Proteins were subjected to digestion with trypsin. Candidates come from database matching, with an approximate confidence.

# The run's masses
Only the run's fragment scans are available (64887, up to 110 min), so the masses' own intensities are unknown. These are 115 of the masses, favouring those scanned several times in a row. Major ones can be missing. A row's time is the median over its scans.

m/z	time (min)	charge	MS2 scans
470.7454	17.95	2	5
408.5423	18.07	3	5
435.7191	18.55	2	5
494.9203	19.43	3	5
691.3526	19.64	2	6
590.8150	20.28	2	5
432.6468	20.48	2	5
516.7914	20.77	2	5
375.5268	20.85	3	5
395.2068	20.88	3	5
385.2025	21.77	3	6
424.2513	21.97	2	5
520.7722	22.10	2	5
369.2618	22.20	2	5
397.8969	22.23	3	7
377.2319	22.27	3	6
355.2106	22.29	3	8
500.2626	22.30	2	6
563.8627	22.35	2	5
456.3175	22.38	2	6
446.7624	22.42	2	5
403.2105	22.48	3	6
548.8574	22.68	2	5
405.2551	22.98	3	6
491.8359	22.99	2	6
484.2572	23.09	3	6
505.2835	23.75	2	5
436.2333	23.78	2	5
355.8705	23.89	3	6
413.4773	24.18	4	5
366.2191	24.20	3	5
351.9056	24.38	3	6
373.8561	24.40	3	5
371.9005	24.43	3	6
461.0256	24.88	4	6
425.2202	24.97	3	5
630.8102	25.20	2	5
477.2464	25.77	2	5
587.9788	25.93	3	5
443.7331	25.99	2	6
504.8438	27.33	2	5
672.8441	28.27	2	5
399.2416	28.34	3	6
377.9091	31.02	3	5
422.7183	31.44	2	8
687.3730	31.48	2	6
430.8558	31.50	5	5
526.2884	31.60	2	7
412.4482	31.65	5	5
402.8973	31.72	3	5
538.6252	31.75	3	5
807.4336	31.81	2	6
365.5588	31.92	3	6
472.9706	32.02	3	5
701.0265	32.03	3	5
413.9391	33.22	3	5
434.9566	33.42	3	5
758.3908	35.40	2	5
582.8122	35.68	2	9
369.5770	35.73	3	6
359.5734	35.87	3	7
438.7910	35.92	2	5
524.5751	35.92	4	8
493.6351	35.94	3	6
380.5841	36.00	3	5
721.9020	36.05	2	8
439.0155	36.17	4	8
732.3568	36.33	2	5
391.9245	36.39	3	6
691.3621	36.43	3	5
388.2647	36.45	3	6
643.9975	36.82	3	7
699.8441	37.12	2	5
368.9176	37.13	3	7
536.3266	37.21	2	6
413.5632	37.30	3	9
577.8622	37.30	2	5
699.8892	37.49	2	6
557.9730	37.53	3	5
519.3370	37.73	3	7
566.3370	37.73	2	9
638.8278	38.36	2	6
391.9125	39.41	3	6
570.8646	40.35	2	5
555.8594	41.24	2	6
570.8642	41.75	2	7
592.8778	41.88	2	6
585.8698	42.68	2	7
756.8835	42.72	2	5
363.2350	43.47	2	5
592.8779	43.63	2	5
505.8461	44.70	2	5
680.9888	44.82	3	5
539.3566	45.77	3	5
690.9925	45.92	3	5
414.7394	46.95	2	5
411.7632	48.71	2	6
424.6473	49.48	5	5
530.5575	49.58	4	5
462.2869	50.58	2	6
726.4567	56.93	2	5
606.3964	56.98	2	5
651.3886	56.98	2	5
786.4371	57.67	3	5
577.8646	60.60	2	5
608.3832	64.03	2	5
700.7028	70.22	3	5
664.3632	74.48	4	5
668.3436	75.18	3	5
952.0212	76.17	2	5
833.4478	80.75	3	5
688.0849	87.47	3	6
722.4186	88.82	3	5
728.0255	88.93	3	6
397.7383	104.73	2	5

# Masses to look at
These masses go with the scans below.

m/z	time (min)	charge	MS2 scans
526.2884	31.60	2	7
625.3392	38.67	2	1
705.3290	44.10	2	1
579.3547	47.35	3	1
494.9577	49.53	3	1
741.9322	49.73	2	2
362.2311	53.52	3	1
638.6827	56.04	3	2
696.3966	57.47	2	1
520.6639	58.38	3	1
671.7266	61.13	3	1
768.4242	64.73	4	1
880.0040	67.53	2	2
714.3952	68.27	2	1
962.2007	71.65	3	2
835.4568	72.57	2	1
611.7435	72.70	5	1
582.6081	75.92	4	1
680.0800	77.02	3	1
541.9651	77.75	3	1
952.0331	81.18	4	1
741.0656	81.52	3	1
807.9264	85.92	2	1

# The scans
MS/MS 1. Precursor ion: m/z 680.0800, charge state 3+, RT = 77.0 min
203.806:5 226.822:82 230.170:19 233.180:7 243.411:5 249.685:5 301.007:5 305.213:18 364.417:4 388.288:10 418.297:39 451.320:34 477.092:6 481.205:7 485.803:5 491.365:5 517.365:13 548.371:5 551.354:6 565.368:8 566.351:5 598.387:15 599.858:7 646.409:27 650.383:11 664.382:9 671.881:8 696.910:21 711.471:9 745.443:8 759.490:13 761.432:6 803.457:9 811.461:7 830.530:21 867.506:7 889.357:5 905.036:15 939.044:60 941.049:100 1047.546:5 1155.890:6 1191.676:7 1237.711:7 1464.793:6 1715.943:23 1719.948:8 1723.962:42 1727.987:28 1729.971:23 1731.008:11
Fragment ions:
ion	m/z
intact tag	305.213
b1	418.297
y1	451.320
b2	517.365
y2	598.387
b8 2+	599.858
b3	646.409
b9 2+	664.382
y9 2+	696.910
y3	711.471
b4	759.490
y10 2+	761.432
b5	830.530
y7-NH3	1191.676
Top candidate: (tmtpro)-IVEIAPRDELFK(tmtpro), probability 99%

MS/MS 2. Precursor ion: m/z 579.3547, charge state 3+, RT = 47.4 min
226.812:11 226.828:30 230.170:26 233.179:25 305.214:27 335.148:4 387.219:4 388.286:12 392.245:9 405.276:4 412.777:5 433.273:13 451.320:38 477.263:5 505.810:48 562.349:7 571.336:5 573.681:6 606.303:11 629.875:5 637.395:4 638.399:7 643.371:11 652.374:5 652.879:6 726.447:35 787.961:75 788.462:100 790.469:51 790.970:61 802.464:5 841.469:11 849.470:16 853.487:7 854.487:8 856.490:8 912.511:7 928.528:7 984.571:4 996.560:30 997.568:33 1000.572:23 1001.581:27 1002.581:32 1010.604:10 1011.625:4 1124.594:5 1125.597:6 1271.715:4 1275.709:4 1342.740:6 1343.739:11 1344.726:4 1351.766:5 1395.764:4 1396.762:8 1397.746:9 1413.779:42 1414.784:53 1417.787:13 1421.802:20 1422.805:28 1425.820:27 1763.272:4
Fragment ions:
ion	m/z
intact tag	305.214
b1	392.245
b2 2+	412.777
y1	451.320
b4 2+	505.810
y2-NH3	562.349
precursor-NH3 3+	573.681
b6 2+	643.371
y3	726.447
y4	841.469
y5	912.511
b4	1010.604
Top candidate: (tmtpro)-SK(tmtpro)ADFQK(tmtpro), probability 99%

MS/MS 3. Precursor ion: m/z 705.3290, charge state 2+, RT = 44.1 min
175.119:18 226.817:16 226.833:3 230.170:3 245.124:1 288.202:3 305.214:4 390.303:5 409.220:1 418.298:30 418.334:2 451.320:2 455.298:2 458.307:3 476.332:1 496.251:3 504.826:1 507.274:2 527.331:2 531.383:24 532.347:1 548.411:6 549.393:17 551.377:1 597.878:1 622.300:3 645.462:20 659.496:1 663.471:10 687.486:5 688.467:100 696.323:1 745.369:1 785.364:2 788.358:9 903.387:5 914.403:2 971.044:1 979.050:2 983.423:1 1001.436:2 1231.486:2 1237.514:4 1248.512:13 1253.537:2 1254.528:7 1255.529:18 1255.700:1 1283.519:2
Fragment ions:
ion	m/z
y1	175.119
y2-NH3	245.124
intact tag	305.214
y3	409.220
y4	496.251
b2	507.274
b3	622.300
precursor-H2O 2+	696.323
b4	785.364
y6	788.358
y7	903.387
b5	914.403
b6-H2O	983.423
b6	1001.436
Top candidate: (tmtpro)-SDDYESFSR, probability 90%

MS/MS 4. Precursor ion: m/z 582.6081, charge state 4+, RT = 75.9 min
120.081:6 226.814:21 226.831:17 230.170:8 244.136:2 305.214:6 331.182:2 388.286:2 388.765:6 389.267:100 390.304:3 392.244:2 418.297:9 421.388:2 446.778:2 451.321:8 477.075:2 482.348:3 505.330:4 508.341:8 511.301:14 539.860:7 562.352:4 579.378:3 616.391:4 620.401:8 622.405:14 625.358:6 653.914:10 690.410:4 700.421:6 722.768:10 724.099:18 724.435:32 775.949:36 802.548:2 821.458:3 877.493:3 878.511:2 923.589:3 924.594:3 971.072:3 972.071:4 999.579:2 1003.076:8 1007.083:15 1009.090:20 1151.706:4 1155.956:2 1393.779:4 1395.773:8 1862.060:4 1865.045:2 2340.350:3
Fragment ions:
ion	m/z
intact tag	305.214
y4 2+	389.267
a1	390.304
b1	418.297
y5 2+	446.778
y1	451.321
b3 2+	482.348
y2	508.341
y6 2+	511.301
b4 2+	539.860
y8 2+	625.358
b6 2+	653.914
b8 2+	775.949
Top candidate: (tmtpro)-ILK(tmtpro)DLDEDIRGK(tmtpro), probability 99%

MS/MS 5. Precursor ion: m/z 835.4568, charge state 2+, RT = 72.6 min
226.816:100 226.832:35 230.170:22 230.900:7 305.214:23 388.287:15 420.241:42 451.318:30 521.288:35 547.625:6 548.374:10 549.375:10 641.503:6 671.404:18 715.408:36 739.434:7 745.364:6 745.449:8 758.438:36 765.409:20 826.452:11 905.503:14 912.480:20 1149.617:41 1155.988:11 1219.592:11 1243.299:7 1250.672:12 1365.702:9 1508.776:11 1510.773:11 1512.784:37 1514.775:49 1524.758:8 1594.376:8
Fragment ions:
ion	m/z
intact tag	305.214
b1	420.241
y1	451.318
b2	521.288
y3	671.404
y4	758.438
b4	765.409
precursor-H2O 2+	826.452
y5	905.503
b5	912.480
y7	1149.617
b8	1219.592
y8	1250.672
Top candidate: (tmtpro)-DTPFFSGYK(tmtpro), probability 99%

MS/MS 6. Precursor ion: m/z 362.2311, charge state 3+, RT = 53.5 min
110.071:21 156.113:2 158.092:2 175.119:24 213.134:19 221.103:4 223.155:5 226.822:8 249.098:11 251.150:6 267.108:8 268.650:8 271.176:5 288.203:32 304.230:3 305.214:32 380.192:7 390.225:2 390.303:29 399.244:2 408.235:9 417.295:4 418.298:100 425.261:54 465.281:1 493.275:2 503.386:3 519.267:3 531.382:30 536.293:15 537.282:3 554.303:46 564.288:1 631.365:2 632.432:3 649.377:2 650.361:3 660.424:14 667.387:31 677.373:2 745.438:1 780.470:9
Fragment ions:
ion	m/z
y1-NH3	158.092
y1	175.119
y2-NH3	271.176
y2	288.203
intact tag	305.214
PGAGP internal	380.192
a1	390.303
b1	418.298
PGAGPL internal	493.275
y7-NH3	650.361
y7	667.387
Top candidate: (tmtpro)-LPGAGPLR, probability 50%; alternatively anything else, probability 50%

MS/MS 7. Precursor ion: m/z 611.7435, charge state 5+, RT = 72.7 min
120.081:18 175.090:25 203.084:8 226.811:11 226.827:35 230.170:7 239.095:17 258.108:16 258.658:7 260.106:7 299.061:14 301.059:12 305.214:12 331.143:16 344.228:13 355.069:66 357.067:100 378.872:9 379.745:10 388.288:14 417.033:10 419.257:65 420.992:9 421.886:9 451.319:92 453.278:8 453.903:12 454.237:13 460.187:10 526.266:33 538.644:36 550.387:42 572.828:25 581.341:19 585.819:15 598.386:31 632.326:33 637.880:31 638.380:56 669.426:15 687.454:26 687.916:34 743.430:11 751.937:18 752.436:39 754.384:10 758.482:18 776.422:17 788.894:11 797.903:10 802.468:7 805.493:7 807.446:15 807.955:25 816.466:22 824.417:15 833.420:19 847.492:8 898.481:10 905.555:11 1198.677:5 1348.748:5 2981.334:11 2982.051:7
Fragment ions:
ion	m/z
immonium F	120.081
intact tag	305.214
b1	419.257
y1	451.319
y2	550.387
b4	776.422
y4	802.468
y8	1198.677
Top candidate: (tmtpro)-NPPYFEGMALK(tmtpro)PEAVHDVK(tmtpro), probability 80%; alternatively (tmtpro)-NPPYFEGMALK(tmtpro)PEAVDHVK(tmtpro), probability 10%
Two adjacent residues could be the other way round.

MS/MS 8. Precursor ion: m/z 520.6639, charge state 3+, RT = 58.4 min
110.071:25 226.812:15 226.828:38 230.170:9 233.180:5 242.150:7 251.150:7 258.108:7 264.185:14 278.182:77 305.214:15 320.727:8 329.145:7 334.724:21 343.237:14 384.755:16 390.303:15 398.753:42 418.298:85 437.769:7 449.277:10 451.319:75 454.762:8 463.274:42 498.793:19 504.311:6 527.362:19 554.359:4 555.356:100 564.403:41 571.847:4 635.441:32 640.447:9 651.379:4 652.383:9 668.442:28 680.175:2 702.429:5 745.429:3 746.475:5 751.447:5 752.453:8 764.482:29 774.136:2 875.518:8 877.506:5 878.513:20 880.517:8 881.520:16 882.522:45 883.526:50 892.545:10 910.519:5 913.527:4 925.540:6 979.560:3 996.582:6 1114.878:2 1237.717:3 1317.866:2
Fragment ions:
ion	m/z
immonium H	110.071
LQ internal	242.150
HL internal	251.150
QE internal	258.108
b2 2+	278.182
intact tag	305.214
QEA internal	329.145
b3 2+	334.724
a1	390.303
b4 2+	398.753
b1	418.298
y5-H2O 2+	437.769
y1	451.319
b5-NH3 2+	454.762
b5 2+	463.274
b6 2+	498.793
a2	527.362
b2	555.356
y2	564.403
y7 2+	571.847
y3	635.441
a3	640.447
b3	668.442
y4-H2O	746.475
y4	764.482
y5-NH3	875.518
y5	892.545
b5	925.540
b6-NH3	979.560
b6	996.582
Top candidate: (tmtpro)-IHLQEAIK(tmtpro), probability 99%

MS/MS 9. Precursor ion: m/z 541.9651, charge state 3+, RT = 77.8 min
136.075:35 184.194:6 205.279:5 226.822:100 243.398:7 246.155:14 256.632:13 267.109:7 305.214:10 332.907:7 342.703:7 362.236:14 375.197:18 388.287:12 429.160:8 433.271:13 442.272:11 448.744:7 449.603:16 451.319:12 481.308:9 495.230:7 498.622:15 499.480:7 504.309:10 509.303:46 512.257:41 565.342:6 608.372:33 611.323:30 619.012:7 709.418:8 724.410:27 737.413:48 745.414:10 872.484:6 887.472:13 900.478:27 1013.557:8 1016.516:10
Fragment ions:
ion	m/z
immonium Y	136.075
y2	246.155
y4 2+	256.632
HE internal	267.109
intact tag	305.214
b1	362.236
y3	375.197
a2	481.308
y4-NH3	495.230
b2	509.303
y4	512.257
b3	608.372
y5	611.323
a4	709.418
y6	724.410
b4	737.413
a5	872.484
y7	887.472
b5	900.478
b6	1013.557
y8	1016.516
Top candidate: (tmtpro)-GFVEYLVHEAR, probability 99%

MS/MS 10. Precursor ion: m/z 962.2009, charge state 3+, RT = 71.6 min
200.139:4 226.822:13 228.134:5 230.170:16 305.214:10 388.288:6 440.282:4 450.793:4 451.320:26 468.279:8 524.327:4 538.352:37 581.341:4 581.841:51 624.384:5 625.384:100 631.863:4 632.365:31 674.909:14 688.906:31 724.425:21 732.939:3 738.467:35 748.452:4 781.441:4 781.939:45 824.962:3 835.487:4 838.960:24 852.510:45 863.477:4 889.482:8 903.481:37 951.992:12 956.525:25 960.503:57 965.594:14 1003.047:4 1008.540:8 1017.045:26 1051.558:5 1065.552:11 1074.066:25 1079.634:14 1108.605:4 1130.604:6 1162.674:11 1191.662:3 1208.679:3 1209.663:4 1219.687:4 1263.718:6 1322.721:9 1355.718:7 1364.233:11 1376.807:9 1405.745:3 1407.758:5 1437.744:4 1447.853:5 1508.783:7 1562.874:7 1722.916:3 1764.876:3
Fragment ions:
ion	m/z
NL-CO internal	200.139
NL internal	228.134
intact tag	305.214
a1	440.282
b2 2+	450.793
y1	451.320
b1	468.279
b3 2+	524.327
y2	538.352
b4 2+	581.841
y3	625.384
b5 2+	632.365
b6 2+	688.906
b7 2+	724.425
y4	738.467
b8 2+	781.939
y5-NH3	835.487
b9 2+	838.960
y5	852.510
b10 2+	903.481
b11-NH3 2+	951.992
precursor-NH3 3+	956.525
b11 2+	960.503
y6	965.594
b12-NH3 2+	1008.540
b12 2+	1017.045
b13-NH3 2+	1065.552
b13 2+	1074.066
y7	1079.634
b14 2+	1130.604
b4	1162.674
y8-NH3	1191.662
y8	1208.679
b5	1263.718
y9	1322.721
b6	1376.807
y10	1437.744
b7	1447.853
y11	1508.783
b8	1562.874
y13	1722.916
Top candidate: (tmtpro)-YK(tmtpro)FDTIADNENLNISSK(tmtpro), probability 99%

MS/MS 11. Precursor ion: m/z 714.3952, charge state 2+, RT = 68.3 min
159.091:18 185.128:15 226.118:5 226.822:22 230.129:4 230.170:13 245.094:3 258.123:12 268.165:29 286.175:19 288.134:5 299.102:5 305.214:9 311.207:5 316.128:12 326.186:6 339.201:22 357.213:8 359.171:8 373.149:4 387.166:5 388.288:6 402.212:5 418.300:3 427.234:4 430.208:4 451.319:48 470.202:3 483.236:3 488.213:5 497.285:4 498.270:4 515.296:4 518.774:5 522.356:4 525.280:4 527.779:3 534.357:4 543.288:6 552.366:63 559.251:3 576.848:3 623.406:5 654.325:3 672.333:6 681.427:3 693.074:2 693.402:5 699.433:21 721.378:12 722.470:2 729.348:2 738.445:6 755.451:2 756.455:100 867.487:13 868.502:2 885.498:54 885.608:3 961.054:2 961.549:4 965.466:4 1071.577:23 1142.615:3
Fragment ions:
ion	m/z
immonium W	159.091
b2	185.128
AW-CO internal	230.129
AW internal	258.123
b3-H2O	268.165
b3	286.175
WE-CO internal	288.134
intact tag	305.214
WE internal	316.128
b4-H2O	339.201
b4	357.213
TAW internal	359.171
WEG internal	373.149
AWE internal	387.166
ATAW internal	430.208
y1	451.319
TAWE internal	488.213
a5	515.296
b5-H2O	525.280
y6-NH3 2+	527.779
y2-H2O	534.357
b5	543.288
y2	552.366
b6-H2O	654.325
b6	672.333
y3-H2O	681.427
y3	699.433
b7	729.348
y4-H2O	738.445
y4	756.455
y5-H2O	867.487
y5	885.498
y6	1071.577
y7	1142.615
Top candidate: LATAWEGFTK(tmtpro), probability 99%

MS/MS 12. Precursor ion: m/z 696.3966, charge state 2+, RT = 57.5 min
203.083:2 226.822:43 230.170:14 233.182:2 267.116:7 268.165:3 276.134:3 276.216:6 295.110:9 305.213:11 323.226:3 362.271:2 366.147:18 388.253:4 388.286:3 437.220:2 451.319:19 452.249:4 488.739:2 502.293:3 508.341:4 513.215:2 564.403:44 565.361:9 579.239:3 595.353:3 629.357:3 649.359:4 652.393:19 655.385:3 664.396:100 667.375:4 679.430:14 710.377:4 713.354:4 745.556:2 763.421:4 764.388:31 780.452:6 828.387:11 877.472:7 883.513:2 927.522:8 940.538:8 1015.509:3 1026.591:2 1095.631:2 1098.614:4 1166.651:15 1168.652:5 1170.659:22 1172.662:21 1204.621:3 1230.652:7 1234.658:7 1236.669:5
Fragment ions:
ion	m/z
intact tag	305.213
y1	451.319
b1	452.249
b3-CH4SO	502.293
y2	564.403
b4-CH4SO	649.359
precursor-CH4SO 2+	664.396
y3	679.430
b4	713.354
b5-CH4SO	764.388
b5	828.387
b6-CH4SO	877.472
y5	883.513
y6	940.538
Top candidate: (tmtpro)-M(ox)GGFN(deam)LK(tmtpro), probability 99%

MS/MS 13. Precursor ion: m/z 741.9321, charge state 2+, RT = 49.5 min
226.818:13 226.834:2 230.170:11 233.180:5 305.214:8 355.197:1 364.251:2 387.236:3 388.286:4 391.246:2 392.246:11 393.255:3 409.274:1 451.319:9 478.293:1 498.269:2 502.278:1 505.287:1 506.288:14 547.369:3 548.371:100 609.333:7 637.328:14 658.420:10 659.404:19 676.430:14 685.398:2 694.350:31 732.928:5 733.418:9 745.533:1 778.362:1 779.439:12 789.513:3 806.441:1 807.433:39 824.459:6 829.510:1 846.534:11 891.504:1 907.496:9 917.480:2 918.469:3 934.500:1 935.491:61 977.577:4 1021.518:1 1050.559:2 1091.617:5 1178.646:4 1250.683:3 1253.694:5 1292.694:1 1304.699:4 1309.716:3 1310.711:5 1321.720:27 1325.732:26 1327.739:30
Fragment ions:
ion	m/z
intact tag	305.214
a1	364.251
b1	392.246
y1	451.319
a2	478.293
b2	506.288
y2	548.371
a3	609.333
b3	637.328
y3-H2O	658.420
y3-NH3	659.404
y3	676.430
b4	694.350
precursor-H2O 2+	732.928
precursor-NH3 2+	733.418
a5	779.439
y4	789.513
b5	807.433
y5-NH3	829.510
y5	846.534
a6	907.496
b6-H2O	917.480
b6-NH3	918.469
b6	935.491
y6	977.577
y7	1091.617
Top candidate: (tmtpro)-SNMGIQPK(tmtpro), probability 99%

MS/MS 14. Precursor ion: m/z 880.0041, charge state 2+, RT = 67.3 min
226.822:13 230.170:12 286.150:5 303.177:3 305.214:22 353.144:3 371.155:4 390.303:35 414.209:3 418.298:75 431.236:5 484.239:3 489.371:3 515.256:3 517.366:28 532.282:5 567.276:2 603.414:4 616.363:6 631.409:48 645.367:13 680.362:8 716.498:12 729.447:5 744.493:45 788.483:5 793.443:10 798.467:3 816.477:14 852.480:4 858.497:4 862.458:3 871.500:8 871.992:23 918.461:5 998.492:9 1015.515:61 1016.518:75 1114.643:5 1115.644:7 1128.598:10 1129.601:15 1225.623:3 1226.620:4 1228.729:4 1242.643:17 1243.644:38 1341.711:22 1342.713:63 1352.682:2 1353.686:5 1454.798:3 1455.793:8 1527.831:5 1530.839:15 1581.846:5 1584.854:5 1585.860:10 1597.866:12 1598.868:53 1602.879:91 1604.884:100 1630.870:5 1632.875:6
Fragment ions:
ion	m/z
y2-NH3	286.150
y2	303.177
intact tag	305.214
PGSE internal	371.155
a1	390.303
y3-NH3	414.209
b1	418.298
y3	431.236
PGSEI internal	484.239
a2	489.371
y4-NH3	515.256
b2	517.366
y4	532.282
a3	603.414
b3	631.409
y5	645.367
a4	716.498
b4	744.493
y8	918.461
y9-NH3	998.492
y9	1015.515
y9 isotope	1016.518
b8	1114.643
y10	1128.598
y11-NH3	1225.623
y11-NH3 isotope	1226.620
y11	1242.643
y12	1341.711
Top candidate: (tmtpro)-IVNLPGSEITQQR, probability 99%

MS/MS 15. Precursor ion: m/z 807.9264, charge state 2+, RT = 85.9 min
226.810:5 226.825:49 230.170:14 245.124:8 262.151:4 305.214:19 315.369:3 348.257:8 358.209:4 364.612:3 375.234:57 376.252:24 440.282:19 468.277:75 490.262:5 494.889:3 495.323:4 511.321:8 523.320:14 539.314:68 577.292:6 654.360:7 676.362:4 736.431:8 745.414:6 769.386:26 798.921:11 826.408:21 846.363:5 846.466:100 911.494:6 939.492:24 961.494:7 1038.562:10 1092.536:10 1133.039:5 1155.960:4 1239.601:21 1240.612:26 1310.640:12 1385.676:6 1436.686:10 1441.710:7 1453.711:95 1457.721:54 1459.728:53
Fragment ions:
ion	m/z
y2-NH3	245.124
y2	262.151
intact tag	305.214
a1	348.257
y3-NH3	358.209
y3	375.234
b1	376.252
y4	490.262
a2	495.323
b2	523.320
y5	577.292
b3	654.360
y6	676.362
b4	769.386
precursor-H2O 2+	798.921
b5	826.408
y8	846.466
a6	911.494
b6	939.492
y9	961.494
b7	1038.562
y10	1092.536
y11	1239.601
b9	1240.612
Top candidate: (tmtpro)-AFMDGLVSDLSR, probability 99%

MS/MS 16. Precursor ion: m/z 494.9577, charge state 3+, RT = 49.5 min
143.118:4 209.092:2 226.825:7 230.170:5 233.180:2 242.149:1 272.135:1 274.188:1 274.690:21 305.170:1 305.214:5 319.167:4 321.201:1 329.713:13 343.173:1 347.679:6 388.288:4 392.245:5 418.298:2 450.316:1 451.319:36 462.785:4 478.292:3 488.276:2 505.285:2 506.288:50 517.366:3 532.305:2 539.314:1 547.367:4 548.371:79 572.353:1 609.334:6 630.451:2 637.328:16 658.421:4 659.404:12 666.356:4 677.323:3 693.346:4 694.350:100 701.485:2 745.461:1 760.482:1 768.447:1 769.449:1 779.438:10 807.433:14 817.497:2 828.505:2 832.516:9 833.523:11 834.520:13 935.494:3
The same neutral mass as scan 13, at another charge and at about the same time. Shared peaks include scan 13's b1, b2, b3, b4, b5, b6, y1 and y2.
Fragment ions:
ion	m/z
IQ internal	242.149
y2 2+	274.690
intact tag	305.214
b1	392.245
y1	451.319
a2	478.292
b2-H2O	488.276
b2	506.288
y2	548.371
a3	609.334
b3	637.328
y3-H2O	658.421
y3-NH3	659.404
a4	666.356
b4-NH3	677.323
b4	694.350
a5	779.438
b5	807.433
b6	935.494
Top candidate: (tmtpro)-SNMGIQPK(tmtpro), probability 99%

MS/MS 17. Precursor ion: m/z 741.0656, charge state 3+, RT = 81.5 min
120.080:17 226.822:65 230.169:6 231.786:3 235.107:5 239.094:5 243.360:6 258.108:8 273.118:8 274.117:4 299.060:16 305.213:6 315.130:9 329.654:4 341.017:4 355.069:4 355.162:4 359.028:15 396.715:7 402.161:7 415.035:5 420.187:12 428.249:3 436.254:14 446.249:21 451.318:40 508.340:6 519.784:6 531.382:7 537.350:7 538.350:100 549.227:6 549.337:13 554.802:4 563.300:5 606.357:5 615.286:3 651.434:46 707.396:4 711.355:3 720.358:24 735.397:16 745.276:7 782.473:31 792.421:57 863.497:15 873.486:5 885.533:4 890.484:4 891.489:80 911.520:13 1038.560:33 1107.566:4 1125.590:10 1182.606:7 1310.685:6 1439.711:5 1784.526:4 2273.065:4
Fragment ions:
ion	m/z
immonium F	120.080
FS internal	235.107
QE internal	258.108
SGQ internal	273.118
intact tag	305.213
GQE internal	315.130
SGQE internal	402.161
FSGQ internal	420.187
b1	436.254
y1	451.318
y2	538.350
b2	549.337
b3	606.357
y3	651.434
b4	735.397
y4	782.473
b5	792.421
a6	863.497
b6-H2O	873.486
b6	891.489
y5	911.520
b7	1038.560
b8	1125.590
b9	1182.606
b11	1439.711
Top candidate: (tmtpro)-MIGEGVFSGQEMISK(tmtpro), probability 99%

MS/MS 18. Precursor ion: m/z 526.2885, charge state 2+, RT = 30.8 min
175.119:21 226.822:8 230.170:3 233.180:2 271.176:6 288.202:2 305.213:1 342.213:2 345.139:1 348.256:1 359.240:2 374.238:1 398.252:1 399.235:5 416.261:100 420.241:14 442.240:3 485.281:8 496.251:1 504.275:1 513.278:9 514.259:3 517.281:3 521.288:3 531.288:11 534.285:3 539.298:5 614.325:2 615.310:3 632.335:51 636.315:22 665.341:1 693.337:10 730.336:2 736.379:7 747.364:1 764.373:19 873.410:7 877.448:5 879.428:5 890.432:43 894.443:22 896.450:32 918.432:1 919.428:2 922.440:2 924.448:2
Fragment ions:
ion	m/z
y1	175.119
y2-NH3	271.176
y2	288.202
intact tag	305.213
y3-NH3	342.213
TN(deam)GA internal	345.139
y3	359.240
y4-H2O	398.252
y4-NH3	399.235
y4	416.261
b1	420.241
y5-NH3	514.259
precursor-H2O 2+	517.281
b2	521.288
y5	531.288
y6-H2O	614.325
y6-NH3	615.310
y6	632.335
b3	636.315
a4	665.341
b4	693.337
a5	736.379
b5	764.373
b6	877.448
Top candidate: (tmtpro)-DTN(deam)GALR, probability 99%

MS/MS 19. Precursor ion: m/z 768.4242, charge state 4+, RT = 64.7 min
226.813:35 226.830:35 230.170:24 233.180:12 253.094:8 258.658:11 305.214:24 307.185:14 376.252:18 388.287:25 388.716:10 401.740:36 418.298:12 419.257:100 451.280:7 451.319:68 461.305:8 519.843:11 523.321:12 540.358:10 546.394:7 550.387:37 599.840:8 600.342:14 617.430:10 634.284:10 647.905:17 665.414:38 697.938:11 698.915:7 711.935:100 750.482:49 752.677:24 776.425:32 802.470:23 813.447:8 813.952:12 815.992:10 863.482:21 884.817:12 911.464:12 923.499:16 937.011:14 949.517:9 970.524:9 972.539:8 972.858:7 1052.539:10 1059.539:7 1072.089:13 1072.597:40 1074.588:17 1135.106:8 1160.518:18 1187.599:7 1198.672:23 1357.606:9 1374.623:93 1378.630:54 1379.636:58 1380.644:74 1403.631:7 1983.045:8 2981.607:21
Fragment ions:
ion	m/z
intact tag	305.214
y4 2+	401.740
b1	419.257
y1	451.319
y2	550.387
y8 2+	599.840
ALK(tmtpro) internal	617.430
PPYFE internal	634.284
y3	665.414
b4	776.425
y4	802.470
y9 2+	815.992
y18 3+	884.817
b5	923.499
b11 2+	937.011
b6	1052.539
b15 2+	1135.106
y8	1198.672
Top candidate: (tmtpro)-NPPYFEGM(ox)ALK(tmtpro)PEAVHDVK(tmtpro), probability 99%

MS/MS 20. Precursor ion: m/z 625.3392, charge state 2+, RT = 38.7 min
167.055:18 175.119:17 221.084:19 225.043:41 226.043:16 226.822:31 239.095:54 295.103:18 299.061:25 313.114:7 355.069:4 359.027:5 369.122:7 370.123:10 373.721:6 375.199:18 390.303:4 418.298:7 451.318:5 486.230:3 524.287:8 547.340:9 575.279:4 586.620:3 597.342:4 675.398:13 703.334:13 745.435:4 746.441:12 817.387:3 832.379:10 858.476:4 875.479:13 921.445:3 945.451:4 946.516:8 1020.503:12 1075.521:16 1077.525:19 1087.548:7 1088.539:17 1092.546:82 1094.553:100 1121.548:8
Fragment ions:
ion	m/z
y1	175.119
y3	375.199
a1	390.303
b1	418.298
y4-H2O	486.230
b2	547.340
y5	575.279
b3	675.398
y6	703.334
b4	746.441
y7	832.379
b5	875.479
b6	946.516
Top candidate: (tmtpro)-LEQAEAER, probability 99%

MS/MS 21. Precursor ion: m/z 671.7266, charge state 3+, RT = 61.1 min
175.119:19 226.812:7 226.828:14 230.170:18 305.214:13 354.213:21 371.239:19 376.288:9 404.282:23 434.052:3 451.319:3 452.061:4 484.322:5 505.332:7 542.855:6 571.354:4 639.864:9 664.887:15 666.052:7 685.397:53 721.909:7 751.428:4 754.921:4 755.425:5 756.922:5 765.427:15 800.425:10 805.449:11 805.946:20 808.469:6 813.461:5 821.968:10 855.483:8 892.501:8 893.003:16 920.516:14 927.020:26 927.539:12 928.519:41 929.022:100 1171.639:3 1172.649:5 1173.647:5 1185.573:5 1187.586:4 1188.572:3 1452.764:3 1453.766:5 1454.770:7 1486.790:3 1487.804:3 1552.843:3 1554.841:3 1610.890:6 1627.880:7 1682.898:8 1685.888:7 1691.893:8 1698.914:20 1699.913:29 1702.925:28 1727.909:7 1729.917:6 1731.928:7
Fragment ions:
ion	m/z
y1	175.119
intact tag	305.214
y3-NH3	354.213
y3	371.239
a1	376.288
b1	404.282
y4	484.322
b2	505.332
b4 2+	542.855
y5	571.354
b6 2+	664.887
precursor-NH3 3+	666.052
y6	685.397
b7 2+	721.909
y10 2+	754.921
y10 2+ isotope	755.425
b8 2+	765.427
y7	800.425
y11 2+	805.449
y11 2+ isotope	805.946
b9-NH3 2+	813.461
b9 2+	821.968
Top candidate: (tmtpro)-VTFK(tmtpro)EDNSLPVR, probability 99%

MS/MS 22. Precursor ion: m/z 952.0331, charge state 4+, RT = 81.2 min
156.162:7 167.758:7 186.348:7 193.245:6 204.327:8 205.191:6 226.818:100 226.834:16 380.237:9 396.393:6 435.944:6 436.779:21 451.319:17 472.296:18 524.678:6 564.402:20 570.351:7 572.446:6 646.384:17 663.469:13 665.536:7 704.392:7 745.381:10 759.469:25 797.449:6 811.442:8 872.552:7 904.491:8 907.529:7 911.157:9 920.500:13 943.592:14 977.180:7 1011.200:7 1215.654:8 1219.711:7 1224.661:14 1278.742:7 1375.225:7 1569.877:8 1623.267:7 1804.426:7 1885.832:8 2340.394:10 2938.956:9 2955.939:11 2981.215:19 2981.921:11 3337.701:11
Fragment ions:
ion	m/z
y1	451.319
y2	564.402
b3	646.384
y3	663.469
b4	759.469
b5	872.552
b6	943.592
y17-H2O 2+	1215.654
y17 2+	1224.661
y20 2+	1375.225
b12	1569.877
Top candidate: (tmtpro)-NLNILALTAEPN(deam)GK(tmtpro)HTETSDIDGQVIK(tmtpro), probability 80%; alternatively anything else, probability 20%

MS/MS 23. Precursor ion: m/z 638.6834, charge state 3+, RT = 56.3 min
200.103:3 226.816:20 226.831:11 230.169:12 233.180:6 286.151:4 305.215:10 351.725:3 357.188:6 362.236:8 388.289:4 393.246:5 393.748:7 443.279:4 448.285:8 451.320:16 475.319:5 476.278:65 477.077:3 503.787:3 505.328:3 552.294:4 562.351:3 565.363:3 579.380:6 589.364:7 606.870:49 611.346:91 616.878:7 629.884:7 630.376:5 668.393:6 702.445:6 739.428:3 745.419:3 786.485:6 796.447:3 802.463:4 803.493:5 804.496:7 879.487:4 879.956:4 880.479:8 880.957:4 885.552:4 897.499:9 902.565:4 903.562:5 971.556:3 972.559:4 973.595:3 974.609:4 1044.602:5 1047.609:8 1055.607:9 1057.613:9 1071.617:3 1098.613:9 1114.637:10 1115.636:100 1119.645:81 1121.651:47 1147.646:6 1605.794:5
Fragment ions:
ion	m/z
intact tag	305.215
y1	451.320
b2	505.328
y2-NH3	562.351
y2	579.380
b3	668.393
b4	739.428
b5	796.447
b6-H2O	879.487
y4	880.479
b6	897.499
Top candidate: (tmtpro)-SIYAGTHWDQK(tmtpro), probability 90%

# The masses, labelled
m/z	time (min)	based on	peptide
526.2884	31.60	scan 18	(tmtpro)-DTN(deam)GALR
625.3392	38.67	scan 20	(tmtpro)-LEQAEAER
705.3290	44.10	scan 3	(tmtpro)-SDDYESFSR
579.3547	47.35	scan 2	(tmtpro)-SK(tmtpro)ADFQK(tmtpro)
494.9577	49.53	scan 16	(tmtpro)-SNMGIQPK(tmtpro)
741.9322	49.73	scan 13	(tmtpro)-SNMGIQPK(tmtpro)
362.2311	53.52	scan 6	(tmtpro)-LPGAGPLR (uncertain)
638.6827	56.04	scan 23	(tmtpro)-SIYAGTHWDQK(tmtpro)
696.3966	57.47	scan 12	(tmtpro)-M(ox)GGFN(deam)LK(tmtpro)
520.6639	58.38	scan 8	(tmtpro)-IHLQEAIK(tmtpro)
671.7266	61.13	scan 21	(tmtpro)-VTFK(tmtpro)EDNSLPVR
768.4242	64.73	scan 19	(tmtpro)-NPPYFEGM(ox)ALK(tmtpro)PEAVHDVK(tmtpro)
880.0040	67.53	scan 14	(tmtpro)-IVNLPGSEITQQR
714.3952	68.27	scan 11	LATAWEGFTK(tmtpro)
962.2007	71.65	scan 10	(tmtpro)-YK(tmtpro)FDTIADNENLNISSK(tmtpro)
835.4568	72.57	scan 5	(tmtpro)-DTPFFSGYK(tmtpro)
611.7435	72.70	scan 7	(tmtpro)-NPPYFEGMALK(tmtpro)PEAVHDVK(tmtpro) (uncertain)
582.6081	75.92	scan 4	(tmtpro)-ILK(tmtpro)DLDEDIRGK(tmtpro)
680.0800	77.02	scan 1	(tmtpro)-IVEIAPRDELFK(tmtpro)
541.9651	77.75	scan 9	(tmtpro)-GFVEYLVHEAR
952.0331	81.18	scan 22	(tmtpro)-NLNILALTAEPN(deam)GK(tmtpro)HTETSDIDGQVIK(tmtpro) (uncertain)
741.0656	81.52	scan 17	(tmtpro)-MIGEGVFSGQEMISK(tmtpro)
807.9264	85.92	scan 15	(tmtpro)-AFMDGLVSDLSR